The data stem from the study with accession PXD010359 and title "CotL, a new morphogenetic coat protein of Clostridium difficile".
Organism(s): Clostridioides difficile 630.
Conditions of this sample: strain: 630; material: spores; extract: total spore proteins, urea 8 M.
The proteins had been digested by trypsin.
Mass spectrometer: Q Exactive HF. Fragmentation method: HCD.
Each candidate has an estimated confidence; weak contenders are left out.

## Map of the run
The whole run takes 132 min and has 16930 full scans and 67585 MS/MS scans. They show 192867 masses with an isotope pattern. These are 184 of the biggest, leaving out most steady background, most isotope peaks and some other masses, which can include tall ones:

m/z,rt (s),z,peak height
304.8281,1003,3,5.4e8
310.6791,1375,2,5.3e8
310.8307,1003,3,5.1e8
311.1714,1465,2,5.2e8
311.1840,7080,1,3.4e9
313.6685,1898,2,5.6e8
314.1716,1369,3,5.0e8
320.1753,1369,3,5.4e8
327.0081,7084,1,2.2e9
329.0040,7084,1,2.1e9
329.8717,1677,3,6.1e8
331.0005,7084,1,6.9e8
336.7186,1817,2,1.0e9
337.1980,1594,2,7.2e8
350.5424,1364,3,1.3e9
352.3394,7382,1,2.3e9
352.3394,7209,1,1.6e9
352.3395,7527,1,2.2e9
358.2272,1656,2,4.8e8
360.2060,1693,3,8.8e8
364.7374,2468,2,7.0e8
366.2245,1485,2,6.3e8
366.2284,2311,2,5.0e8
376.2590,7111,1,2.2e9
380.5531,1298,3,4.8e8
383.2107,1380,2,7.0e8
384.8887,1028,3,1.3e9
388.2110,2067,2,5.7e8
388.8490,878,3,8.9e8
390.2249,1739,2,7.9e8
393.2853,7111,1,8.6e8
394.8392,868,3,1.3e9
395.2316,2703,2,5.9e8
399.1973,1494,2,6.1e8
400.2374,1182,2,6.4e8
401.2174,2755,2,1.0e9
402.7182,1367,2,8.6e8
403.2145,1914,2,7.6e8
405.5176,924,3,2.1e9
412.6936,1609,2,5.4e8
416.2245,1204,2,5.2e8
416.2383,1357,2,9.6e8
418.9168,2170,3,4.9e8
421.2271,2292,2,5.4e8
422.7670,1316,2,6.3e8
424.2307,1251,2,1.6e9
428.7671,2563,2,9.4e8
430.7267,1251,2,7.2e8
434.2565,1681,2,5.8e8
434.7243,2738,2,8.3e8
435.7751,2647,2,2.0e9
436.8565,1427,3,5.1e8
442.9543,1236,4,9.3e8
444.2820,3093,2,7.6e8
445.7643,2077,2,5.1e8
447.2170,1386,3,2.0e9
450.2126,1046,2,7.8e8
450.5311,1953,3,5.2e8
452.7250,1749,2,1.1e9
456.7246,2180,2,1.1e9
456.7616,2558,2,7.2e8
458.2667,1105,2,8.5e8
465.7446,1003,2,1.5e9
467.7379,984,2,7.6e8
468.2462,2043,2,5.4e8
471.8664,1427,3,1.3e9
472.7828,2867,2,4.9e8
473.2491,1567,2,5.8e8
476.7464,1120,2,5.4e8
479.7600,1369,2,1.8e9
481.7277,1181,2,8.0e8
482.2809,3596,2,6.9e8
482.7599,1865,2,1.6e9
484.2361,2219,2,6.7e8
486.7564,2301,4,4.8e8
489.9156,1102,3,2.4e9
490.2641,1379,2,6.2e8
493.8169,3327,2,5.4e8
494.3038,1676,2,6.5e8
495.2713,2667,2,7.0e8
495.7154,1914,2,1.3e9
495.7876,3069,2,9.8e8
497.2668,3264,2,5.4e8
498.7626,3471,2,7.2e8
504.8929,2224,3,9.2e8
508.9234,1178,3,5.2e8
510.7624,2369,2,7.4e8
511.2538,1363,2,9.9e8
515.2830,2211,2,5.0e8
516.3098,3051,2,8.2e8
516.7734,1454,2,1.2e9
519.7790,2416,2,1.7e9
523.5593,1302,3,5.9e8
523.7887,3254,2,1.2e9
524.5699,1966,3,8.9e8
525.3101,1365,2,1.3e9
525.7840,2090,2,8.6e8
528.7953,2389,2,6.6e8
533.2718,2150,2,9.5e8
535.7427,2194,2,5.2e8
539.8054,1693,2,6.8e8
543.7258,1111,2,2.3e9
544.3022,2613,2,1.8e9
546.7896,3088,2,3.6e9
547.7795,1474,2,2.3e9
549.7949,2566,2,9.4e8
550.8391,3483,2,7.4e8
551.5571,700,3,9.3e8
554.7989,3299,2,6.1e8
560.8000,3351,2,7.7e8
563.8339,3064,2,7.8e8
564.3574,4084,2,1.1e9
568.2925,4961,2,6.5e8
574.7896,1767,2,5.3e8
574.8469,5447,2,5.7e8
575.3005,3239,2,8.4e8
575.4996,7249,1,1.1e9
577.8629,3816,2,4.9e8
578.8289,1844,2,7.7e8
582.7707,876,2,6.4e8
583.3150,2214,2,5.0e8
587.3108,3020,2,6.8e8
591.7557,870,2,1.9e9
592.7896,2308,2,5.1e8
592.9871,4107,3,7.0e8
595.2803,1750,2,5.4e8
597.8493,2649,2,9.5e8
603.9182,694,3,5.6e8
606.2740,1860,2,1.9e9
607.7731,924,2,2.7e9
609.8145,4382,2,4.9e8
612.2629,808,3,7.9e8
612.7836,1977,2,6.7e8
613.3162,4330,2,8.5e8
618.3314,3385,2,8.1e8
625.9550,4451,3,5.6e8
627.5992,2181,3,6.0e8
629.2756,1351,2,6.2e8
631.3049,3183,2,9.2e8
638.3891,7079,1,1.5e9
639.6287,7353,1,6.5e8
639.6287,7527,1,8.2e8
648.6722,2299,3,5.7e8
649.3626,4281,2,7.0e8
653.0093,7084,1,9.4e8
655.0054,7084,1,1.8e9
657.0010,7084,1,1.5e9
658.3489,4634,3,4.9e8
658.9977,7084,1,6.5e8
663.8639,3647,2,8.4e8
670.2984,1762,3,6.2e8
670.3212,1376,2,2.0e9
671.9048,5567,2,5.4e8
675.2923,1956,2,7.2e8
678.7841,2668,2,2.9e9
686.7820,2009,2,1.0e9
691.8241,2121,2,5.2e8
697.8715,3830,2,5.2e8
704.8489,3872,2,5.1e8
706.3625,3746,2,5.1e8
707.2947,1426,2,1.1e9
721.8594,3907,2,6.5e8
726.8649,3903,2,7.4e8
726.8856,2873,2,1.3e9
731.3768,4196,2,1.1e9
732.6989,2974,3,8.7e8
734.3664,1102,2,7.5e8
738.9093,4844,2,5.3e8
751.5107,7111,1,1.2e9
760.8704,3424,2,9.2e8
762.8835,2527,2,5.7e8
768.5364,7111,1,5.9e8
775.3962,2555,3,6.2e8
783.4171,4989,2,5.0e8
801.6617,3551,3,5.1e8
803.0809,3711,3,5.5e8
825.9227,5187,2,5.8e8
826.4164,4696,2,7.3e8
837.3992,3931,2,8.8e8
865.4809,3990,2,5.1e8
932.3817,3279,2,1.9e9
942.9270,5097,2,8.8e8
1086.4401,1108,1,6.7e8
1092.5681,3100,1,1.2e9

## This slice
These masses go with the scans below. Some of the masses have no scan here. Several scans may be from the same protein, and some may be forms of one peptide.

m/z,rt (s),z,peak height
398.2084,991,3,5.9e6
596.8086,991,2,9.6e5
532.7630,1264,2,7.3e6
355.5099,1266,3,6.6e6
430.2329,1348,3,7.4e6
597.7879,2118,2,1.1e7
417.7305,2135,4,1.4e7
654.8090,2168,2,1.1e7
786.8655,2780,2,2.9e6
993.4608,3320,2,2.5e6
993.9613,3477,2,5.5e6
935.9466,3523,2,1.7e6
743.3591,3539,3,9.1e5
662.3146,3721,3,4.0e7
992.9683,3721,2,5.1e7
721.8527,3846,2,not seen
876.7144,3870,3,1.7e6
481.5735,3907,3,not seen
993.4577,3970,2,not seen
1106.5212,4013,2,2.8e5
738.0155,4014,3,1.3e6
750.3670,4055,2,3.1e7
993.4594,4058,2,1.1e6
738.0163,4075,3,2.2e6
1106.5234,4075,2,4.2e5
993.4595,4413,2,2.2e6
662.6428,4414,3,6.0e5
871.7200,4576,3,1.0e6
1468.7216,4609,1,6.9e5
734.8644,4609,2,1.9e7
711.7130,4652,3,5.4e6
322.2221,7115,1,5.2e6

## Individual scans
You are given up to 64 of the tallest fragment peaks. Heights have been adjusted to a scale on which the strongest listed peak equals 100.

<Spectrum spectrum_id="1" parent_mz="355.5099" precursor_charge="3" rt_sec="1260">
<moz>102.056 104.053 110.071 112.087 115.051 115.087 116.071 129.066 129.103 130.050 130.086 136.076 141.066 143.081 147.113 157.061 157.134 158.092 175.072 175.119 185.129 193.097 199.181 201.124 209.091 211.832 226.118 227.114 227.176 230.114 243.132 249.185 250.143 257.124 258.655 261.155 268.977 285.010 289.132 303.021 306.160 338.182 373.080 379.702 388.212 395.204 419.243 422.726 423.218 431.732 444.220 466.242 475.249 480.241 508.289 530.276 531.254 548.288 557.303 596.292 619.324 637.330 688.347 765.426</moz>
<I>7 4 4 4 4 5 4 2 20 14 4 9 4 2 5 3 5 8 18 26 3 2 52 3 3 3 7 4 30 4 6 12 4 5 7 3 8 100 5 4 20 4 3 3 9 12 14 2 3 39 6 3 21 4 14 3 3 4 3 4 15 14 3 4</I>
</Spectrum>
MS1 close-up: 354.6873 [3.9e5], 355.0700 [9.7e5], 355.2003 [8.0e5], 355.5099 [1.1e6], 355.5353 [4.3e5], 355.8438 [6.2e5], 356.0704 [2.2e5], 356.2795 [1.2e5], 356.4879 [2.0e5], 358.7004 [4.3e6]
Ion assignments:
mz,ion
175.119,y1
306.160,y2
419.243,y3
548.288,y4
619.324,y5
388.212,y6++
431.732,y7++
475.249,y8++
158.092,y1-NH3
289.132,y2-NH3
530.276,y4-H2O
379.702,y6-NH3++
422.726,y7-H2O++
423.218,y7-NH3++
466.242,y8-H2O++
175.072,a2
444.220,internal SRAE
102.056,imm E
104.053,imm M
112.087,imm R-NH3
ID: DSSRAELMR, confident, 99%
From: Spore coat peptide assembly protein CotJB 2 (cotJB2, Q181Y6)

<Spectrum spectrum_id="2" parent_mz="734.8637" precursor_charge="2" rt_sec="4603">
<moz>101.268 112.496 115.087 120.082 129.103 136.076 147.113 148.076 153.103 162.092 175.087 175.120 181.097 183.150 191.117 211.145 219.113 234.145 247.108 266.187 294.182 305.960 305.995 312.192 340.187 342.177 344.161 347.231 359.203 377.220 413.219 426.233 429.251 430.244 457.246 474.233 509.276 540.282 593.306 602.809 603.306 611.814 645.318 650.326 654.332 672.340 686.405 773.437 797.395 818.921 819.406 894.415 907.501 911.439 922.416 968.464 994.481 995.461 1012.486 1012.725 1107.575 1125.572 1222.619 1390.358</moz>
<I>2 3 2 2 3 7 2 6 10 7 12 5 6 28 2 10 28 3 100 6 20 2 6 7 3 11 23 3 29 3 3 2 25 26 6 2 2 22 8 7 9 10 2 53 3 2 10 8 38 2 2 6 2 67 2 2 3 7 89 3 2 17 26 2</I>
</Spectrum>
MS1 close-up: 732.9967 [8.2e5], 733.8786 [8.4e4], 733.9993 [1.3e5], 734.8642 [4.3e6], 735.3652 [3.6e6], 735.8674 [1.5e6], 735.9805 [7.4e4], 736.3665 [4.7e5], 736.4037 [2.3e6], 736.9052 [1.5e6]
Ion assignments:
mz,ion
175.120,y1
359.203,y3
430.244,y4
593.306,y5
650.326,y6
797.395,y7
911.439,y8
1012.486,y9
1125.572,y10
1222.619,y11
611.814,y11++
247.108,b2
344.161,b3
457.246,b4
672.340,b6
819.406,b7
342.177,y3-NH3
413.219,y4-NH3
894.415,y8-NH3
994.481,y9-H2O
995.461,y9-NH3
602.809,y11-H2O++
603.306,y11-NH3++
540.282,b5-H2O
654.332,b6-H2O
162.092,a1
219.113,a2
429.251,a4
183.150,internal PL-CO
211.145,internal PL
294.182,internal PLT-H2O
312.192,internal PLT
426.233,internal PLTN
120.082,imm F
136.076,imm Y
ID: (+26)-YGPLTNFGYAPSR, probable, 90%
From: Spore coat peptide assembly protein CotJB 2 (cotJB2, Q181Y6)

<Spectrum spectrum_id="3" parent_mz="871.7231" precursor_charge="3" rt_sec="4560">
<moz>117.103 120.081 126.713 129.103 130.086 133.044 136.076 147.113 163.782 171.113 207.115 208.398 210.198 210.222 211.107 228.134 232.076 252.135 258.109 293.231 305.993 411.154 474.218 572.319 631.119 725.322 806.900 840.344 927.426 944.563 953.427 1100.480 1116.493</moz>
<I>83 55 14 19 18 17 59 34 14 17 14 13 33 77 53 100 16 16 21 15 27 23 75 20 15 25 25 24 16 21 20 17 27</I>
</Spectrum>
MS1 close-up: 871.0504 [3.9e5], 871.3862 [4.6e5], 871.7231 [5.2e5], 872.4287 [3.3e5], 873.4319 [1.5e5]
Ion assignments:
mz,ion
147.113,y1
474.218,y4
725.322,y6
840.344,y7
953.427,y8
1116.493,y9
228.134,b2
129.103,y1-H2O
130.086,y1-NH3
211.107,b2-NH3
232.076,internal AC(cam)
258.109,internal QE
120.081,imm F
133.044,imm C(cam)
136.076,imm Y
ID: VQETSFAC(cam)VDMNLYLDNHPDDK selected as M+2, probable, 90%
From: Spore coat peptide assembly protein CotJB 2 (cotJB2, Q181Y6)

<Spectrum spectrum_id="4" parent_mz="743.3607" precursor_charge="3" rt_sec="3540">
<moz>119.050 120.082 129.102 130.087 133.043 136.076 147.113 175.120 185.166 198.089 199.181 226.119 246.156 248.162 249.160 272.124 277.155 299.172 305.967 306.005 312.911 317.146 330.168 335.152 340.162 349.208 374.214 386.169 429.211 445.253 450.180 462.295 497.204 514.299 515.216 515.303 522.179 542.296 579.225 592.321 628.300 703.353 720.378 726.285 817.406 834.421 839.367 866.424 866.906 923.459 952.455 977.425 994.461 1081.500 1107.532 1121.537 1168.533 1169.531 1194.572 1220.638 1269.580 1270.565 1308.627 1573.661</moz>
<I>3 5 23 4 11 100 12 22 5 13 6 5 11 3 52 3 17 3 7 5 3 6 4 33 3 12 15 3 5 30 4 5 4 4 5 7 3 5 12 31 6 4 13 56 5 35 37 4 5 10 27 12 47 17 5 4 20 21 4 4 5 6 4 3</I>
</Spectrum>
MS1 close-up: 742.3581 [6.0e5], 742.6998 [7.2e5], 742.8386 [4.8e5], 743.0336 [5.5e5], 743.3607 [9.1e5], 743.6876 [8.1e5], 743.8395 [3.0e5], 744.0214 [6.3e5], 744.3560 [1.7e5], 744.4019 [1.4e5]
Ion assignments:
mz,ion
175.120,y1
246.156,y2
374.214,y3
445.253,y4
592.321,y5
720.378,y6
834.421,y7
994.461,y8
1107.532,y9
1194.572,y10
1308.627,y11
429.211,b4
542.296,b5
1121.537,b10
703.353,y6-NH3
817.406,y7-NH3
977.425,y8-NH3
226.119,b2-H2O
340.162,b3-H2O
514.299,a5
299.172,internal NAI
120.082,imm F
133.043,imm C(cam)
136.076,imm Y
ID: DKNAINTYNSLC(cam)NQFAQAR, probable, 90%
From: Spore coat peptide assembly protein CotJB 2 (cotJB2, Q181Y6)

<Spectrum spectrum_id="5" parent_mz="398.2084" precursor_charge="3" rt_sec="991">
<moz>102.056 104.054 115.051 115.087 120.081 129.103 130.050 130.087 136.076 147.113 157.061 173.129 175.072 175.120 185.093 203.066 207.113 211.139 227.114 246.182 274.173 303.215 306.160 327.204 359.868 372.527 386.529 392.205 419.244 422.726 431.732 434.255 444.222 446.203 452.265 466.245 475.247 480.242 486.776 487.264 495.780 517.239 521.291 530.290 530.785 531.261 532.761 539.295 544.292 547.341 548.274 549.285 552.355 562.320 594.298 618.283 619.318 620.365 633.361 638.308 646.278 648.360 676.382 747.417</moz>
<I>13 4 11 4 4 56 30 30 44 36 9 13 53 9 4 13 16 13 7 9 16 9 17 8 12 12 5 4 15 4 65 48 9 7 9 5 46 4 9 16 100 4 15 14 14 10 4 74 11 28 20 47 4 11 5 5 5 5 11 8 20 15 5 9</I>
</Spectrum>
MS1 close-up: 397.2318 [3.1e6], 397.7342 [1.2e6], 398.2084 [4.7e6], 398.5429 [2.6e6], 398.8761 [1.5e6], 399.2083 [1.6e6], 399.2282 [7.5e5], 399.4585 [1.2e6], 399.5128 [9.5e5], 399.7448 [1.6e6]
Relative to scan 1, the neutral mass is about 128.10 Da heavier. Moved by the same mass: scan 1's y1 to 303.215 (y2 here), y2 to 434.255 (y3 here), y3 to 547.341 (y4 here), y4 to 676.382 (y5 here), y5 to 747.417 (y6 here).
Ion assignments:
mz,ion
147.113,y1
303.215,y2
434.255,y3
547.341,y4
274.173,y4++
676.382,y5
747.417,y6
452.265,y7++
495.780,y8++
539.295,y9++
359.868,y9+++
203.066,b2
446.203,b4
517.239,b5
646.278,b6
129.103,y1-H2O
130.087,y1-NH3
486.776,y8-H2O++
487.264,y8-NH3++
530.290,y9-H2O++
530.785,y9-NH3++
175.072,a2
618.283,a6
392.205,p-H2O+++
444.222,internal SRAE
102.056,imm E
104.054,imm M
ID: DSSRAELMRK, confident, 99%
From: Spore coat peptide assembly protein CotJB 2 (cotJB2, Q181Y6)

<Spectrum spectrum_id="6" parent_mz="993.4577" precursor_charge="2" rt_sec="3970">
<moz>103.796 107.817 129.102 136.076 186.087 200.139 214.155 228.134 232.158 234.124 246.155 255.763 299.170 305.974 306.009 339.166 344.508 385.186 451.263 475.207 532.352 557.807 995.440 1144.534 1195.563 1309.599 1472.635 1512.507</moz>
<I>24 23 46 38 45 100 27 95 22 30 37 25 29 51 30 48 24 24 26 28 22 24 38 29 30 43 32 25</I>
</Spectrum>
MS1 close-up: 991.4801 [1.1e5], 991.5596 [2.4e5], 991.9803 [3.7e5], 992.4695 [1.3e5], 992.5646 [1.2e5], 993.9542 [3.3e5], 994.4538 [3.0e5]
Ion assignments:
mz,ion
246.155,y2
995.440,y8
1195.563,y10
1309.599,y11
1472.635,y12
186.087,b2
299.170,b3
136.076,imm Y
ID: NAINTYNSLC(cam)N(deam)QFAQAR, possible, 45% / NAINTYNSLC(cam)NQFAQ(deam)AR, unlikely, 25% / NAINTYNSLC(cam)NQ(deam)FAQAR, unlikely, 10%
From: Spore coat peptide assembly protein CotJB 2 (cotJB2, Q181Y6)

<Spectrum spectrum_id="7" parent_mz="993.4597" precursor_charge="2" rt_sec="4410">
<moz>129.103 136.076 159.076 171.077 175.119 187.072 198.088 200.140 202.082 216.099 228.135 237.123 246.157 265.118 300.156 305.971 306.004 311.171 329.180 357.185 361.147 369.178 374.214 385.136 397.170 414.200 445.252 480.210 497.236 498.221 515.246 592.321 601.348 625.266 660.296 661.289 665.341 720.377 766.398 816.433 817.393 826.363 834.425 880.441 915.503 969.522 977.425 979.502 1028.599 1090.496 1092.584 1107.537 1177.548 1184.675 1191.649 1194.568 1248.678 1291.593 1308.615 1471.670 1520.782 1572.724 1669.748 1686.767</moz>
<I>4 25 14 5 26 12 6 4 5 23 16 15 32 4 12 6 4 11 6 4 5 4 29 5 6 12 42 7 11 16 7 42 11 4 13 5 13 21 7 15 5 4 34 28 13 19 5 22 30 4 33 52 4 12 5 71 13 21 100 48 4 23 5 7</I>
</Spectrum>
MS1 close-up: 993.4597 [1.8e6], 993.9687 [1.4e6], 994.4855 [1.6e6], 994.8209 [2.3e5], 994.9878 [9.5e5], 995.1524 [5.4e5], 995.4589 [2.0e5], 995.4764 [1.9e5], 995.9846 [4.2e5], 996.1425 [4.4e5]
Relative to scan 4, this peptide measures about 242.16 Da lighter. Shared peaks include scan 4's y3, y4, y5, y6, y7, y9, y10 and y11.
Ion assignments:
mz,ion
175.119,y1
246.157,y2
374.214,y3
445.252,y4
592.321,y5
720.377,y6
834.425,y7
1107.537,y9
1194.568,y10
1308.615,y11
1471.670,y12
1572.724,y13
1686.767,y14
187.072,b2
300.156,b3
414.200,b4
515.246,b5
357.185,y3-NH3
817.393,y7-NH3
977.425,y8-NH3
1177.548,y10-NH3
1291.593,y11-NH3
1669.748,y14-NH3
397.170,b4-NH3
497.236,b5-H2O
498.221,b5-NH3
660.296,b6-H2O
661.289,b6-NH3
159.076,a2
198.088,internal NT-H2O
200.140,internal IN-CO
202.082,internal NS
216.099,internal NT
228.135,internal IN
237.123,internal TY-CO
265.118,internal TY
311.171,internal INT-H2O
329.180,internal INT
136.076,imm Y
ID: N(deam)AINTYNSLC(cam)NQFAQAR, probable, 95%
From: Spore coat peptide assembly protein CotJB 2 (cotJB2, Q181Y6)

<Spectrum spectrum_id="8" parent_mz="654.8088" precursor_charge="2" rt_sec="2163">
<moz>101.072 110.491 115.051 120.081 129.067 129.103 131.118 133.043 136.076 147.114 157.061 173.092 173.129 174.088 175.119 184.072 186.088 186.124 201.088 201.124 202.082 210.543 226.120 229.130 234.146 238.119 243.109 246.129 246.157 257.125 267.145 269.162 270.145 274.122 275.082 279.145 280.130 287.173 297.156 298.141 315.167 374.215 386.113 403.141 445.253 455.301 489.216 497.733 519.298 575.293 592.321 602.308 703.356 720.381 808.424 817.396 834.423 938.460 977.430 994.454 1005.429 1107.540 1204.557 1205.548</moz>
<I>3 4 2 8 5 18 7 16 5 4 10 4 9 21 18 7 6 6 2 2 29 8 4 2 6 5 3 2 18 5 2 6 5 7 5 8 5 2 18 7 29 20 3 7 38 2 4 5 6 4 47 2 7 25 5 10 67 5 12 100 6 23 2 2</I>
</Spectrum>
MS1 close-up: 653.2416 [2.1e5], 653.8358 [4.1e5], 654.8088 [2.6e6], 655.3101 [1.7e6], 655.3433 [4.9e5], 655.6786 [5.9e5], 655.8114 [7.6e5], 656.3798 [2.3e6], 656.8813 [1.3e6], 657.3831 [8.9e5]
Relative to scan 4, the neutral mass is about 919.46 Da lighter. The peaks in common include scan 4's y2, y3, y4, y5, y6, y7, y8 and y9. Moved by the same mass: scan 4's b10 to 202.082 (b2 here).
Ion assignments:
mz,ion
175.119,y1
246.157,y2
374.215,y3
445.253,y4
592.321,y5
720.381,y6
834.423,y7
994.454,y8
497.733,y8++
1107.540,y9
202.082,b2
315.167,b3
229.130,y2-NH3
575.293,y5-NH3
703.356,y6-NH3
817.396,y7-NH3
977.430,y8-NH3
489.216,y8-NH3++
184.072,b2-H2O
297.156,b3-H2O
298.141,b3-NH3
174.088,a2
287.173,a3
173.129,internal SL-CO
201.124,internal SL
243.109,internal NQ
246.129,internal LC(cam)-CO
274.122,internal LC(cam)
275.082,internal C(cam)N
403.141,internal C(cam)NQ
101.072,imm Q
120.081,imm F
133.043,imm C(cam)
ID: NSLC(cam)NQFAQAR, confident, 99%
From: Spore coat peptide assembly protein CotJB 2 (cotJB2, Q181Y6)

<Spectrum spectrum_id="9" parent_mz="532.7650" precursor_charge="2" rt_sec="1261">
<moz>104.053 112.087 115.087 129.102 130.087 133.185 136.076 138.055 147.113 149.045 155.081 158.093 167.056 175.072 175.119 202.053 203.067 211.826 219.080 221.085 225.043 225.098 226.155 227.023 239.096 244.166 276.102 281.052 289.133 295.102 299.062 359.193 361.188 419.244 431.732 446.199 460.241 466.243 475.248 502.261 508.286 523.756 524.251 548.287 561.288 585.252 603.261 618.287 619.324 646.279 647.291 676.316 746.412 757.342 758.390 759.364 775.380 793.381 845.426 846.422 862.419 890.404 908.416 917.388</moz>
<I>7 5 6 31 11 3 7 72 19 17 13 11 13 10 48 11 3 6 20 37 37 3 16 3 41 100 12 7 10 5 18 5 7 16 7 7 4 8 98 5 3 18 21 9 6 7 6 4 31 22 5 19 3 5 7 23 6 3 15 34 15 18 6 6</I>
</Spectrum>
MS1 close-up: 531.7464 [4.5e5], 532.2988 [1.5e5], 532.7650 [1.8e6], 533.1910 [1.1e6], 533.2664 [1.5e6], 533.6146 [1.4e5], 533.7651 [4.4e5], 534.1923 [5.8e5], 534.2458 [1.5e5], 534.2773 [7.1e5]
Same neutral mass as scan 1, in a different charge state and at about the same time. Recurring here: that scan's y1, y3, y4, y5, y7++ and y8++.
Ion assignments:
mz,ion
175.119,y1
419.244,y3
548.287,y4
619.324,y5
431.732,y7++
475.248,y8++
203.067,b2
446.199,b4
646.279,b6
759.364,b7
890.404,b8
158.093,y1-NH3
289.133,y2-NH3
845.426,y7-NH3
466.243,y8-H2O++
175.072,a2
618.287,a6
523.756,p-H2O++
524.251,p-NH3++
104.053,imm M
112.087,imm R-NH3
ID: DSSRAELMR, probable, 90%
From: Spore coat peptide assembly protein CotJB 2 (cotJB2, Q181Y6)

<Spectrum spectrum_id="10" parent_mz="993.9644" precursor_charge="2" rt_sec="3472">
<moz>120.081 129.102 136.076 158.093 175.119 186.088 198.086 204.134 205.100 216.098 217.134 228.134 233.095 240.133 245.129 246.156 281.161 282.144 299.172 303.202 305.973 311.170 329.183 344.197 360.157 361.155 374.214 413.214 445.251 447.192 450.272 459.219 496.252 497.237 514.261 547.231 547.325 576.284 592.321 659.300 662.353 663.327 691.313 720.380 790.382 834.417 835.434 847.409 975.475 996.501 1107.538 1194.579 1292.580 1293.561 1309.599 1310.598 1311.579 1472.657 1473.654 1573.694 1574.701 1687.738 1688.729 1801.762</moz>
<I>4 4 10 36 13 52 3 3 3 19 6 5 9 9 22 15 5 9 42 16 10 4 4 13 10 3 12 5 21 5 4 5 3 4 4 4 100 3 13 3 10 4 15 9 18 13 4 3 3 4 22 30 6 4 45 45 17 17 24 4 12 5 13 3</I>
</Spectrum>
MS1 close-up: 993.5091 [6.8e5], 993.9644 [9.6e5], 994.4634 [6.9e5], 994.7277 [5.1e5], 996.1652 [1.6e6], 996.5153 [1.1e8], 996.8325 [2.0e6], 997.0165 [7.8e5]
Ion assignments:
mz,ion
175.119,y1
246.156,y2
374.214,y3
445.251,y4
592.321,y5
720.380,y6
834.417,y7
1107.538,y9
1194.579,y10
1309.599,y11
1472.657,y12
1573.694,y13
1687.738,y14
186.088,b2
299.172,b3
413.214,b4
514.261,b5
1292.580,y11-NH3
281.161,b3-H2O
282.144,b3-NH3
496.252,b5-H2O
497.237,b5-NH3
158.093,a2
198.086,internal NT-H2O
216.098,internal NT
228.134,internal IN
311.170,internal INT-H2O
329.183,internal INT
361.155,internal SLC(cam)
120.081,imm F
136.076,imm Y
1310.598,y11 isotope
1473.654,y12 isotope
1574.701,y13 isotope
1688.729,y14 isotope
ID: NAINTYN(deam)SLC(cam)NQFAQAR selected as M+1, probable, 90%
From: Spore coat peptide assembly protein CotJB 2 (cotJB2, Q181Y6)

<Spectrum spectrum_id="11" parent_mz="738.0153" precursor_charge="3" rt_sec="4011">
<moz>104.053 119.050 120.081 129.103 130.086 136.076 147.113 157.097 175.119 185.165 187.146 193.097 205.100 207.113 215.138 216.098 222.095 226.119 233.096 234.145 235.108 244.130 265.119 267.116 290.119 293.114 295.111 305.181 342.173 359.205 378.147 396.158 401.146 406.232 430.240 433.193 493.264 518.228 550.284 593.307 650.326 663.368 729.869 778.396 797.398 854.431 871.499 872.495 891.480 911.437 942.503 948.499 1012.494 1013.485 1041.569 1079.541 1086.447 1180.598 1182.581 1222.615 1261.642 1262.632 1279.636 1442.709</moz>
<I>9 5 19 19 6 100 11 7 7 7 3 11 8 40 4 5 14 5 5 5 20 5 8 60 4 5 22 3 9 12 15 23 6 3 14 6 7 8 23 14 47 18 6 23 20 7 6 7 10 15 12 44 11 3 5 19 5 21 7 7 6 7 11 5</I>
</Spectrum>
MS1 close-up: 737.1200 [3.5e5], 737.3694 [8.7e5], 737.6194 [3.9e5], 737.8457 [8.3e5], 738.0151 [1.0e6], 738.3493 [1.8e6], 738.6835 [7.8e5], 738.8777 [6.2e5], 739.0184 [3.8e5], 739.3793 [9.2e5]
Against scan 2, the neutral mass is about 743.31 Da heavier. Shared peaks include scan 2's y3, y4, y5, y6, y7, y8, y9 and y11.
Ion assignments:
mz,ion
175.119,y1
359.205,y3
430.240,y4
593.307,y5
650.326,y6
797.398,y7
911.437,y8
1012.494,y9
1222.615,y11
1279.636,y12
1442.709,y13
235.108,b2
342.173,y3-NH3
1261.642,y12-H2O
1262.632,y12-NH3
207.113,a2
187.146,internal LT-CO
215.138,internal LT
216.098,internal TN
244.130,internal N(deam)K
265.119,internal YE-CO
293.114,internal YE
120.081,imm F
136.076,imm Y
ID: YAYEN(deam)KYGPLTNFGYAPSR, probable, 85%
From: Spore coat peptide assembly protein CotJB 2 (cotJB2, Q181Y6)

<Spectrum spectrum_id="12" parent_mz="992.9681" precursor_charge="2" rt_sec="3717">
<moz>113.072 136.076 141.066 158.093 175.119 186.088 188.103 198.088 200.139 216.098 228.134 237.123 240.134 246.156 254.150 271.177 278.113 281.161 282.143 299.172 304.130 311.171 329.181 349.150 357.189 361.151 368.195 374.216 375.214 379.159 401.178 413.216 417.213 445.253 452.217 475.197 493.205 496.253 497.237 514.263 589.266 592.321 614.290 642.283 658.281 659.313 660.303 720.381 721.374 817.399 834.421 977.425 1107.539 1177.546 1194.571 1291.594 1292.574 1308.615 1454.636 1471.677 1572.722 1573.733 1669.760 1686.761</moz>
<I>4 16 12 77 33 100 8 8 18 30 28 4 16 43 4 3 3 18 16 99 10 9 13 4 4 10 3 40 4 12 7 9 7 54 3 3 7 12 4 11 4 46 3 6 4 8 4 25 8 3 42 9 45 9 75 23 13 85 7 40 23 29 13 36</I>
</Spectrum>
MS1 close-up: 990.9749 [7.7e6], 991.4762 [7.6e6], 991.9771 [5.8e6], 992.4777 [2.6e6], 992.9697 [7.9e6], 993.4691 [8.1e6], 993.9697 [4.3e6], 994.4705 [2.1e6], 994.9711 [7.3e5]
Compared with scan 7, the neutral mass is about 0.98 Da lighter. The peaks in common include that scan's y6, y7, y9, y10, y11, y12, y13 and y14. Shifted by that mass: that scan's b2 to 186.088, b3 to 299.172, b4 to 413.216, b5 to 514.263.
Ion assignments:
mz,ion
175.119,y1
246.156,y2
374.216,y3
445.253,y4
592.321,y5
720.381,y6
834.421,y7
1107.539,y9
1194.571,y10
1308.615,y11
1471.677,y12
1572.722,y13
1686.761,y14
186.088,b2
299.172,b3
413.216,b4
514.263,b5
357.189,y3-NH3
817.399,y7-NH3
977.425,y8-NH3
1177.546,y10-NH3
1291.594,y11-NH3
281.161,b3-H2O
282.143,b3-NH3
496.253,b5-H2O
497.237,b5-NH3
659.313,b6-H2O
660.303,b6-NH3
158.093,a2
271.177,a3
188.103,internal NT-CO
198.088,internal NT-H2O
200.139,internal IN-CO
216.098,internal NT
228.134,internal IN
278.113,internal YN
311.171,internal INT-H2O
329.181,internal INT
475.197,internal NSLC(cam)
493.205,internal NTYN
136.076,imm Y
1573.733,y13 isotope
ID: NAINTYNSLC(cam)NQFAQAR, confident, 98%
From: Spore coat peptide assembly protein CotJB 2 (cotJB2, Q181Y6)

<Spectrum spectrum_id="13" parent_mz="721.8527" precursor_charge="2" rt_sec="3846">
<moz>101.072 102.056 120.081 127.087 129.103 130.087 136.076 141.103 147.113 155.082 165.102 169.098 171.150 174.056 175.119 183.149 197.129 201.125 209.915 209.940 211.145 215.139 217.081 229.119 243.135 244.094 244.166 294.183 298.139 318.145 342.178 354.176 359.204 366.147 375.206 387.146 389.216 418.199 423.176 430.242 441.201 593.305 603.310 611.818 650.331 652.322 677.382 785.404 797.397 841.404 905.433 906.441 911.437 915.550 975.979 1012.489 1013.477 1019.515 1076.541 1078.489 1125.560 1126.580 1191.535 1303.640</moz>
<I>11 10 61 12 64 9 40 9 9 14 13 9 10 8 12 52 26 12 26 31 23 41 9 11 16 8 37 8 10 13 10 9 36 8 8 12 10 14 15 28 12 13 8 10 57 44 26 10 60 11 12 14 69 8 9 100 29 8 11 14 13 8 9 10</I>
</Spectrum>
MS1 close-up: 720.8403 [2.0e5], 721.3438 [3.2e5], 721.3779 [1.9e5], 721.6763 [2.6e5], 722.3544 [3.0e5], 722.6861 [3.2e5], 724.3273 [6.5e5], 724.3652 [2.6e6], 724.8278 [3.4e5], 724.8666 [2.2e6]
Against scan 2, this peptide measures about 26.02 Da lighter. Shared peaks include scan 2's y4, y5, y6, y7, y8, y9, y10 and y11++. Shifted by that mass: scan 2's b3 to 318.145.
Ion assignments:
mz,ion
175.119,y1
359.204,y3
430.242,y4
593.305,y5
650.331,y6
797.397,y7
911.437,y8
1012.489,y9
1125.560,y10
611.818,y11++
318.145,b3
1013.477,b9
342.178,y3-NH3
603.310,y11-NH3++
127.087,internal GP-CO
141.103,internal AP-CO
155.082,internal GP
169.098,internal AP
183.149,internal PL-CO
197.129,internal LT-H2O
211.145,internal PL
215.139,internal LT
120.081,imm F
136.076,imm Y
ID: YGPLTNFGYAPSR, probable, 90%
From: Spore coat peptide assembly protein CotJB 2 (cotJB2, Q181Y6)

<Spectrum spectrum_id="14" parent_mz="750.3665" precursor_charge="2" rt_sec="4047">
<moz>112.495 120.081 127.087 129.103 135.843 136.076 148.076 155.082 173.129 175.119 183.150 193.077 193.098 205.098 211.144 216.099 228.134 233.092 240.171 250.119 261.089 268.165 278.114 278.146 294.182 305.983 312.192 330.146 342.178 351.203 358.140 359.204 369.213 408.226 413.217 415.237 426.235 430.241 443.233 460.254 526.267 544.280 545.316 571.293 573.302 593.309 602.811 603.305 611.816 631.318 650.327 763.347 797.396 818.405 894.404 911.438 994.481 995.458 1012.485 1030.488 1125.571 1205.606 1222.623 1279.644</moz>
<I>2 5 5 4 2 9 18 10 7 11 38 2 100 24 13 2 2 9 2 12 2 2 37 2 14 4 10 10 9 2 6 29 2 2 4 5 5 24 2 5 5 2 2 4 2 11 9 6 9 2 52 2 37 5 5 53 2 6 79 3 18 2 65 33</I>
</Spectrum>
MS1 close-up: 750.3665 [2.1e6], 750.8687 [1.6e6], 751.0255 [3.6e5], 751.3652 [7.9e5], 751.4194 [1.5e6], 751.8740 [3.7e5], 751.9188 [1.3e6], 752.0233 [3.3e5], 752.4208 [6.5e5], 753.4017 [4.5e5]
Against scan 13, the neutral mass is about 57.03 Da heavier. The peaks in common include scan 13's y4, y5, y6, y7, y8, y9, y10 and y11++.
Ion assignments:
mz,ion
175.119,y1
359.204,y3
430.241,y4
593.309,y5
650.327,y6
797.396,y7
911.438,y8
1012.485,y9
1125.571,y10
1222.623,y11
611.816,y11++
1279.644,y12
278.114,b2
342.178,y3-NH3
413.217,y4-NH3
894.404,y8-NH3
994.481,y9-H2O
995.458,y9-NH3
1205.606,y11-NH3
602.811,y11-H2O++
603.305,y11-NH3++
631.318,y12-H2O++
571.293,b5-H2O
193.098,a1
250.119,a2
127.087,internal GP-CO
155.082,internal GP
183.150,internal PL-CO
205.098,internal FG
211.144,internal PL
216.099,internal TN
268.165,internal GPL
294.182,internal PLT-H2O
312.192,internal PLT
369.213,internal GPLT
426.235,internal PLTN
573.302,internal PLTNF
120.081,imm F
136.076,imm Y
ID: (cam)-YGPLTNFGYAPSR, likely, 80%
From: Spore coat peptide assembly protein CotJB 2 (cotJB2, Q181Y6), if the peptide is right

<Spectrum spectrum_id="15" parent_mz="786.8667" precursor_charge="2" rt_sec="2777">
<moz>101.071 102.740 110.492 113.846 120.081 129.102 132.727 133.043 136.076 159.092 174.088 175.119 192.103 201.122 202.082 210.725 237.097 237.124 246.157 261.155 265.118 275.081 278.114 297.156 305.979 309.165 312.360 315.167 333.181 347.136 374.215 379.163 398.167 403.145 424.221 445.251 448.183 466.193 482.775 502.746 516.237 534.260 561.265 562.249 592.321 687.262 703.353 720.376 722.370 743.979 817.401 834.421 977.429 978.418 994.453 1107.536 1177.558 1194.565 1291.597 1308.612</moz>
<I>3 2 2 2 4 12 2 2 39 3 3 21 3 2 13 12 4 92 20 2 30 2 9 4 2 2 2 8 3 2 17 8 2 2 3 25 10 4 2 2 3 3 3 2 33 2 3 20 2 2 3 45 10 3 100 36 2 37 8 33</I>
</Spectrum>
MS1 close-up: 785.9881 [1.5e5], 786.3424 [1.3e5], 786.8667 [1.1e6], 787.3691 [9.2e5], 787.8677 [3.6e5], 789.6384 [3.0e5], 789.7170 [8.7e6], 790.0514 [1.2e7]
Relative to scan 8, this peptide measures about 264.12 Da heavier. Shared peaks include that scan's y2, y3, y4, y5, y6, y7, y8 and y9. Shifted by that mass: that scan's b2 to 466.193 (b4 here).
Ion assignments:
mz,ion
175.119,y1
246.157,y2
374.215,y3
445.251,y4
592.321,y5
720.376,y6
834.421,y7
994.453,y8
1107.536,y9
1194.565,y10
1308.612,y11
265.118,b2
379.163,b3
466.193,b4
703.353,y6-NH3
817.401,y7-NH3
977.429,y8-NH3
1291.597,y11-NH3
448.183,b4-H2O
561.265,b5-H2O
562.249,b5-NH3
237.124,a2
174.088,internal NS-CO
201.122,internal SL
202.082,internal NS
275.081,internal C(cam)N
278.114,internal YN
297.156,internal NSL-H2O
315.167,internal NSL
101.071,imm Q
120.081,imm F
133.043,imm C(cam)
136.076,imm Y
ID: TYNSLC(cam)NQFAQAR, confident, 99%
From: Spore coat peptide assembly protein CotJB 2 (cotJB2, Q181Y6)

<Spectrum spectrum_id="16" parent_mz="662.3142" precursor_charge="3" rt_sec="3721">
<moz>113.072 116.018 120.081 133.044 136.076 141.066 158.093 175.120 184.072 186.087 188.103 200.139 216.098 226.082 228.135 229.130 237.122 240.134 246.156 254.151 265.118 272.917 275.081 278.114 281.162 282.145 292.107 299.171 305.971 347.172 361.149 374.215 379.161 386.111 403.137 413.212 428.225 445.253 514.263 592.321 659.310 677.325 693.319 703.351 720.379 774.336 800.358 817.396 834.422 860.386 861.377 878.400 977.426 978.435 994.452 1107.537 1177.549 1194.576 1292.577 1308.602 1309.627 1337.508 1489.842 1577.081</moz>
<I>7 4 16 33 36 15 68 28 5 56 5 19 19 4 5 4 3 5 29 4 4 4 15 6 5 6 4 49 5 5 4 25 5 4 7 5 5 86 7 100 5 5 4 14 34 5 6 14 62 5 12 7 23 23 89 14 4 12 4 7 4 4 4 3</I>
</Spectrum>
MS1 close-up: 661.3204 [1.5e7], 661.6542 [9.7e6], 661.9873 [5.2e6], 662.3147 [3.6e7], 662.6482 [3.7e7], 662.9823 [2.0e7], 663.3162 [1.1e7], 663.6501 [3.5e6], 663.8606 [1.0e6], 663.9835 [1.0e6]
Same neutral mass as scan 12, at another charge and at about the same time. Shared peaks include scan 12's y3, y4, y5, y6, y7, y9, y10 and y11.
Ion assignments:
mz,ion
175.120,y1
246.156,y2
374.215,y3
445.253,y4
592.321,y5
720.379,y6
834.422,y7
994.452,y8
1107.537,y9
1194.576,y10
1308.602,y11
186.087,b2
299.171,b3
413.212,b4
514.263,b5
677.325,b6
878.400,b8
229.130,y2-NH3
428.225,y4-NH3
703.351,y6-NH3
817.396,y7-NH3
977.426,y8-NH3
1177.549,y10-NH3
281.162,b3-H2O
282.145,b3-NH3
659.310,b6-H2O
774.336,b7-NH3
860.386,b8-H2O
861.377,b8-NH3
158.093,a2
188.103,internal NT-CO
200.139,internal IN-CO
216.098,internal NT
228.135,internal IN
237.122,internal TY-CO
265.118,internal TY
275.081,internal C(cam)N
278.114,internal YN
347.172,internal QFA
361.149,internal NTY-H2O
379.161,internal NTY
403.137,internal C(cam)NQ
120.081,imm F
133.044,imm C(cam)
136.076,imm Y
978.435,y8-NH3 isotope
ID: NAINTYNSLC(cam)NQFAQAR, confident, 99%
From: Spore coat peptide assembly protein CotJB 2 (cotJB2, Q181Y6)

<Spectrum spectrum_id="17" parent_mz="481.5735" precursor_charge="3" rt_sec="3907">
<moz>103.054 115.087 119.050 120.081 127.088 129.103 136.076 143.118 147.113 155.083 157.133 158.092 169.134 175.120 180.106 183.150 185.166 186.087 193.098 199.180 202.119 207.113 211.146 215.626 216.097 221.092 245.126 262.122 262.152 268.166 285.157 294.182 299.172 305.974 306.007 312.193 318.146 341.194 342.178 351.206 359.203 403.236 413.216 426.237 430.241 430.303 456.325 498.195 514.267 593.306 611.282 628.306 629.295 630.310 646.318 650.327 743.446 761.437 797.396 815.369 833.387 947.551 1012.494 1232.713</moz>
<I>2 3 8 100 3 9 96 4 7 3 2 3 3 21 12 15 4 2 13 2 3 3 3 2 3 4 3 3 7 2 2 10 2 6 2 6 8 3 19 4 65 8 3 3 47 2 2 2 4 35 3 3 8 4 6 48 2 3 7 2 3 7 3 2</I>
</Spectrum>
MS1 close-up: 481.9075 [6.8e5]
The same neutral mass as scan 13, at another charge. Shared peaks include that scan's b3, y1, y3, y4, y5, y6, y7 and y9.
Ion assignments:
mz,ion
175.120,y1
262.152,y2
359.203,y3
180.106,y3++
430.241,y4
215.626,y4++
593.306,y5
650.327,y6
797.396,y7
1012.494,y9
221.092,b2
318.146,b3
646.318,b6
158.092,y1-NH3
245.126,y2-NH3
341.194,y3-H2O
342.178,y3-NH3
207.113,y4-NH3++
413.216,b4-H2O
514.267,b5-H2O
628.306,b6-H2O
629.295,b6-NH3
833.387,b8-NH3
193.098,a2
127.088,internal GP-CO
155.083,internal GP
183.150,internal PL-CO
211.146,internal PL
216.097,internal TN
268.166,internal GPL
294.182,internal PLT-H2O
312.193,internal PLT
426.237,internal PLTN
120.081,imm F
136.076,imm Y
ID: YGPLTNFGYAPSR, confident, 99%
From: Spore coat peptide assembly protein CotJB 2 (cotJB2, Q181Y6)

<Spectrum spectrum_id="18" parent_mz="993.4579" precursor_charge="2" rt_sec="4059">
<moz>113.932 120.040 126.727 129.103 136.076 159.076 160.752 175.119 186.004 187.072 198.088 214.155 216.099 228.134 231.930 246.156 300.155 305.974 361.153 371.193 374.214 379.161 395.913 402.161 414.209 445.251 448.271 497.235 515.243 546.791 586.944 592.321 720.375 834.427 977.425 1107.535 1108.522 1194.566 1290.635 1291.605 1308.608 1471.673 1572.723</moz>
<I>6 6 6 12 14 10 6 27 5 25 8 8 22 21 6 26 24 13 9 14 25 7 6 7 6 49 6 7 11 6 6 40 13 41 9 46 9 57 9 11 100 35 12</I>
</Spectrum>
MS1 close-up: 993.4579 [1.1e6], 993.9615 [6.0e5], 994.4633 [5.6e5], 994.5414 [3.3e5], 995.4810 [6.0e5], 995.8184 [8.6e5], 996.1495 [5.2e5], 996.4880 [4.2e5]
The same precursor as scan 7, but 6 min earlier. Recurring here: scan 7's y5, y6, y7, y9, y10, y11, y12 and y13.
Ion assignments:
mz,ion
175.119,y1
246.156,y2
374.214,y3
445.251,y4
592.321,y5
720.375,y6
834.427,y7
1107.535,y9
1194.566,y10
1308.608,y11
1471.673,y12
1572.723,y13
187.072,b2
300.155,b3
515.243,b5
977.425,y8-NH3
497.235,b5-H2O
159.076,a2
198.088,internal NT-H2O
216.099,internal NT
228.134,internal IN
361.153,internal SLC(cam)
379.161,internal NTY
136.076,imm Y
ID: N(deam)AINTYNSLC(cam)NQFAQAR, confident, 98%
From: Spore coat peptide assembly protein CotJB 2 (cotJB2, Q181Y6)

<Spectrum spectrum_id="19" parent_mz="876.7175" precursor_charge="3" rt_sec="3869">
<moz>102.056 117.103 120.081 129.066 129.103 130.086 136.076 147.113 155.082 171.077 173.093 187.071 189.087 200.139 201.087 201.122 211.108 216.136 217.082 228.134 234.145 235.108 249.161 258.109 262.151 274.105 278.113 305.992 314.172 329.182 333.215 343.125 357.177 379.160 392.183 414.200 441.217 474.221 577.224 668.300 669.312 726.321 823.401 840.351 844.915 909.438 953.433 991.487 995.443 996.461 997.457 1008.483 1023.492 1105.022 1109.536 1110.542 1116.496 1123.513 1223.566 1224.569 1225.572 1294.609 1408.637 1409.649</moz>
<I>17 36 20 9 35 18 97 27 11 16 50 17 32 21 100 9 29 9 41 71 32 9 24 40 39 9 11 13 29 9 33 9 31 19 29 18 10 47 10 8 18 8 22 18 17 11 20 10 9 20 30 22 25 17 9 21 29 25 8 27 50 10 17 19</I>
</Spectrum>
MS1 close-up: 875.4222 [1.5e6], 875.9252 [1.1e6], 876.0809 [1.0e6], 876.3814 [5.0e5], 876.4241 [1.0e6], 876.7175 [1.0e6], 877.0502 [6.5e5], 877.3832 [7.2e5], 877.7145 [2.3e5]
Ion assignments:
mz,ion
147.113,y1
189.087,y3++
474.221,y4
840.351,y7
953.433,y8
1116.496,y9
228.134,b2
357.177,b3
129.103,y1-H2O
130.086,y1-NH3
211.108,b2-NH3
200.139,a2
329.182,a3
392.183,internal YLD
102.056,imm E
120.081,imm F
136.076,imm Y
ID: VQETSFAC(cam)VDM(ox)NLYLDNHPDDK selected as M+1, probable, 85%
From: Spore coat peptide assembly protein CotJB 2 (cotJB2, Q181Y6)

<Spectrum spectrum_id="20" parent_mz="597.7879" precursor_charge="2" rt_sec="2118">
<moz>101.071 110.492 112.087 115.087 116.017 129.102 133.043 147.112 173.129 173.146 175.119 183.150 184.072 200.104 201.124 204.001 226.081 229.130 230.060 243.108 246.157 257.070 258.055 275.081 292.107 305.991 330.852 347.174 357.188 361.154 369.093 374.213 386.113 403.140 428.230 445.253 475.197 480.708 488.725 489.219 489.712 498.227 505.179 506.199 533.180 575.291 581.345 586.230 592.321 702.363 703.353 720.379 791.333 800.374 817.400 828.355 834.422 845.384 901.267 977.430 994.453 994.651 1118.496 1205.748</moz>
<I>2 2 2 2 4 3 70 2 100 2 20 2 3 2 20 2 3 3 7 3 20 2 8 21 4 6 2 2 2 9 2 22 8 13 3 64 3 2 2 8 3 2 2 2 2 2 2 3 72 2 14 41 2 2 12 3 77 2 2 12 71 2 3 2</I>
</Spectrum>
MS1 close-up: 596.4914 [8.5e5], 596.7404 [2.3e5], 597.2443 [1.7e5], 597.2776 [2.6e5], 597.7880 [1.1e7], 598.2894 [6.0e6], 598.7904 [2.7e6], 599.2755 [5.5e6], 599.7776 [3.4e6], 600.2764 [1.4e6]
Relative to scan 8, this peptide measures about 114.04 Da lighter. The peaks in common include that scan's y1, y2, y3, y4, y5, y6, y7 and y8. Shifted by that mass: that scan's b3 to 201.124 (b2 here).
Ion assignments:
mz,ion
175.119,y1
246.157,y2
374.213,y3
445.253,y4
592.321,y5
720.379,y6
834.422,y7
994.453,y8
201.124,b2
361.154,b3
475.197,b4
229.130,y2-NH3
357.188,y3-NH3
428.230,y4-NH3
575.291,y5-NH3
703.353,y6-NH3
817.400,y7-NH3
977.430,y8-NH3
489.219,y8-NH3++
586.230,b5-NH3
173.129,a2
200.104,internal AQ
243.108,internal NQ
275.081,internal C(cam)N
347.174,internal QFA
403.140,internal C(cam)NQ
101.071,imm Q
112.087,imm R-NH3
133.043,imm C(cam)
ID: SLC(cam)NQFAQAR, confident, 99%
From: Spore coat peptide assembly protein CotJB 2 (cotJB2, Q181Y6)

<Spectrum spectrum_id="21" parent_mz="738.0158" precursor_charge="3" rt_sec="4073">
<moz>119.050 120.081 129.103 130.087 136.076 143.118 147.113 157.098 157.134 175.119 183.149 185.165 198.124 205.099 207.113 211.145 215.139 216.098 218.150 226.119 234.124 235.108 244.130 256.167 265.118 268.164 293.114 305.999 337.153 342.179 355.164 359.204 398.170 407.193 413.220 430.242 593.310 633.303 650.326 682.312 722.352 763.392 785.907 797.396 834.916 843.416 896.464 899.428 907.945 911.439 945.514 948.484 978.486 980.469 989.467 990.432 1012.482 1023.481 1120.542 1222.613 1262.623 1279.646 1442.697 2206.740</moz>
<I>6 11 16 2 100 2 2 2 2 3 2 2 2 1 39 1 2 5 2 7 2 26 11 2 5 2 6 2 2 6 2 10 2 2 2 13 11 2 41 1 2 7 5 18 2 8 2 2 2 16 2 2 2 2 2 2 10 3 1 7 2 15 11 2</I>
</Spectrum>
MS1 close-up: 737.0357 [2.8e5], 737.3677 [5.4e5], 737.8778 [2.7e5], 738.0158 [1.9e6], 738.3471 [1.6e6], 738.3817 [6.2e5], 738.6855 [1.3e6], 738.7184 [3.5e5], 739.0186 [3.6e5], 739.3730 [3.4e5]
Same precursor as scan 11. Recurring here: that scan's y5, y6, y7, y8, y9, y11, y12 and y13.
Ion assignments:
mz,ion
175.119,y1
359.204,y3
430.242,y4
593.310,y5
650.326,y6
797.396,y7
911.439,y8
1012.482,y9
1222.613,y11
1279.646,y12
1442.697,y13
785.907,y14++
843.416,y15++
907.945,y16++
989.467,y17++
235.108,b2
398.170,b3
990.432,b8
342.179,y3-NH3
413.220,y4-NH3
633.303,y6-NH3
1262.623,y12-NH3
834.916,y15-NH3++
899.428,y16-NH3++
980.469,y17-H2O++
207.113,a2
183.149,internal PL-CO
205.099,internal FG
211.145,internal PL
215.139,internal LT
216.098,internal TN
244.130,internal N(deam)K
265.118,internal YE-CO
268.164,internal GPL
293.114,internal YE
407.193,internal N(deam)KY
120.081,imm F
136.076,imm Y
ID: YAYEN(deam)KYGPLTNFGYAPSR, confident, 99%
From: Spore coat peptide assembly protein CotJB 2 (cotJB2, Q181Y6)

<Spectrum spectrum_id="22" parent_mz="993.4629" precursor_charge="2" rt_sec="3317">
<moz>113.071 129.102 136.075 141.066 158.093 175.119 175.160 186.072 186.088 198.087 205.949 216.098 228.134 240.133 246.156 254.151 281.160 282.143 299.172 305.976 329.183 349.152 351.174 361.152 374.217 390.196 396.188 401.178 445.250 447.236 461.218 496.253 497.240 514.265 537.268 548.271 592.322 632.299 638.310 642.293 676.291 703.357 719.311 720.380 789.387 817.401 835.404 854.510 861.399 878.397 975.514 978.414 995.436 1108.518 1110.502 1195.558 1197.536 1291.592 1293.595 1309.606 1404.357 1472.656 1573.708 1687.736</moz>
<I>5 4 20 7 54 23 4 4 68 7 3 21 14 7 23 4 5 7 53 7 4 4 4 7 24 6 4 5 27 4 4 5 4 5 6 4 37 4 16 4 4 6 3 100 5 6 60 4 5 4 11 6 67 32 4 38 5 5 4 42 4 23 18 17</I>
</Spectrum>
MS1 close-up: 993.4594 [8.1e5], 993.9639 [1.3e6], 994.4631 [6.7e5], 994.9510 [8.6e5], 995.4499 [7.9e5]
The same precursor as scan 7, but 18 min earlier. A modification may sit on another residue here, which would move the fragments between the two sites. Recurring here: that scan's y1, y2, y3, y4, y5 and y6.
Ion assignments:
mz,ion
175.119,y1
246.156,y2
374.217,y3
445.250,y4
592.322,y5
720.380,y6
835.404,y7
995.436,y8
1108.518,y9
1195.558,y10
1309.606,y11
1472.656,y12
1573.708,y13
1687.736,y14
186.088,b2
299.172,b3
514.265,b5
878.397,b8
703.357,y6-NH3
978.414,y8-NH3
1291.592,y11-H2O
281.160,b3-H2O
282.143,b3-NH3
396.188,b4-NH3
496.253,b5-H2O
497.240,b5-NH3
158.093,a2
198.087,internal NT-H2O
216.098,internal NT
228.134,internal IN
329.183,internal INT
361.152,internal SLC(cam)
136.075,imm Y
ID: NAINTYNSLC(cam)N(deam)QFAQAR, confident, 99%
From: Spore coat peptide assembly protein CotJB 2 (cotJB2, Q181Y6)

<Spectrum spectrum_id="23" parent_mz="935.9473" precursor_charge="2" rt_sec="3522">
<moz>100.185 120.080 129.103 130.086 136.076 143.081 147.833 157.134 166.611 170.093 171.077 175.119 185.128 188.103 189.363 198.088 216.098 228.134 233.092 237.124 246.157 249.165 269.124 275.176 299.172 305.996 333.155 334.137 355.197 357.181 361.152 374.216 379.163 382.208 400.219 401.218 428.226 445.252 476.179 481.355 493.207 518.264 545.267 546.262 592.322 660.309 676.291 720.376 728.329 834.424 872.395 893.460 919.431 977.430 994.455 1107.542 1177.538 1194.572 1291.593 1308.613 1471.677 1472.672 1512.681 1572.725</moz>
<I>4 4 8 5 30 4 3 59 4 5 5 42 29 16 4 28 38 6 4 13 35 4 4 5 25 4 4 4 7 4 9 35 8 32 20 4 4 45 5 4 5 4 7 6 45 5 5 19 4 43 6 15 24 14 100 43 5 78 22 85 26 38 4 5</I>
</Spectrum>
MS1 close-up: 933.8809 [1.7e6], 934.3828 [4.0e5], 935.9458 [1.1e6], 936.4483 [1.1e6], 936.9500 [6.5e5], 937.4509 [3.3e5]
Against scan 16, this peptide measures about 114.04 Da lighter. The peaks in common include scan 16's y4, y5, y6, y7, y8, y9, y10 and y11. Shifted by that mass: scan 16's b3 to 185.128 (b2 here), b4 to 299.172 (b3 here), b5 to 400.219 (b4 here).
Ion assignments:
mz,ion
175.119,y1
246.157,y2
374.216,y3
445.252,y4
592.322,y5
720.376,y6
834.424,y7
994.455,y8
1107.542,y9
1194.572,y10
1308.613,y11
1471.677,y12
1572.725,y13
185.128,b2
299.172,b3
400.219,b4
428.226,y4-NH3
977.430,y8-NH3
1177.538,y10-NH3
1291.593,y11-NH3
382.208,b4-H2O
546.262,b5-NH3
157.134,a2
188.103,internal NT-CO
198.088,internal NT-H2O
216.098,internal NT
228.134,internal IN
361.152,internal SLC(cam)
379.163,internal NTY
493.207,internal NTYN
120.080,imm F
136.076,imm Y
1472.672,y12 isotope
ID: AINTYNSLC(cam)NQFAQAR, confident, 99%
From: Spore coat peptide assembly protein CotJB 2 (cotJB2, Q181Y6)

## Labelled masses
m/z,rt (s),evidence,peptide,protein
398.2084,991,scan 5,DSSRAELMRK,cotJB2
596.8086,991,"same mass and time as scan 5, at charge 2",DSSRAELMRK,cotJB2
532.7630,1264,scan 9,DSSRAELMR,cotJB2
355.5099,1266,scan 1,DSSRAELMR,cotJB2
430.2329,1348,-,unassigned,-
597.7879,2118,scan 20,SLC(cam)NQFAQAR,cotJB2
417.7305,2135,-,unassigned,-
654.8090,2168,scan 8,NSLC(cam)NQFAQAR,cotJB2
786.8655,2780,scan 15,TYNSLC(cam)NQFAQAR,cotJB2
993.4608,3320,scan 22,NAINTYNSLC(cam)N(deam)QFAQAR,cotJB2
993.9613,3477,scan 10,NAINTYN(deam)SLC(cam)NQFAQAR selected as M+1,cotJB2
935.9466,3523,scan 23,AINTYNSLC(cam)NQFAQAR,cotJB2
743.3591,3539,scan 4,DKNAINTYNSLC(cam)NQFAQAR,cotJB2
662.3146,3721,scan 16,NAINTYNSLC(cam)NQFAQAR,cotJB2
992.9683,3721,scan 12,NAINTYNSLC(cam)NQFAQAR,cotJB2
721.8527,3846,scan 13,YGPLTNFGYAPSR,cotJB2
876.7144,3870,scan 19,VQETSFAC(cam)VDM(ox)NLYLDNHPDDK selected as M+1,cotJB2
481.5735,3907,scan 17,YGPLTNFGYAPSR,cotJB2
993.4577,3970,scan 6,NAINTYNSLC(cam)N(deam)QFAQAR (site uncertain),cotJB2
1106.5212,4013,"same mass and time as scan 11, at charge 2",YAYEN(deam)KYGPLTNFGYAPSR,cotJB2
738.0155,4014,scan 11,YAYEN(deam)KYGPLTNFGYAPSR,cotJB2
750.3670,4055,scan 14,(cam)-YGPLTNFGYAPSR (uncertain),"cotJB2, if the peptide is right"
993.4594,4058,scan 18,N(deam)AINTYNSLC(cam)NQFAQAR,cotJB2
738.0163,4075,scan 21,YAYEN(deam)KYGPLTNFGYAPSR,cotJB2
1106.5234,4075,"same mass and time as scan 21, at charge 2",YAYEN(deam)KYGPLTNFGYAPSR,cotJB2
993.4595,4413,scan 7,N(deam)AINTYNSLC(cam)NQFAQAR,cotJB2
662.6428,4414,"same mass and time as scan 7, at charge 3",N(deam)AINTYNSLC(cam)NQFAQAR,cotJB2
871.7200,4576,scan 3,VQETSFAC(cam)VDMNLYLDNHPDDK selected as M+2,cotJB2
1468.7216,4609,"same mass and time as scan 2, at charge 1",(+26)-YGPLTNFGYAPSR,cotJB2
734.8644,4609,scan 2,(+26)-YGPLTNFGYAPSR,cotJB2
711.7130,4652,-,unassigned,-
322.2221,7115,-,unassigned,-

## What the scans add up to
- Scans 1, 2, 3, 4, 5, 6, 7, 8, 9, 10, 11, 12, 13, 15, 16, 17, 18, 19, 20, 21, 22 and 23: 11 peptides of Spore coat peptide assembly protein CotJB 2 (cotJB2, Q181Y6). These scans cover residues 3-70 of its 88 residues. Scan 14 may belong here too.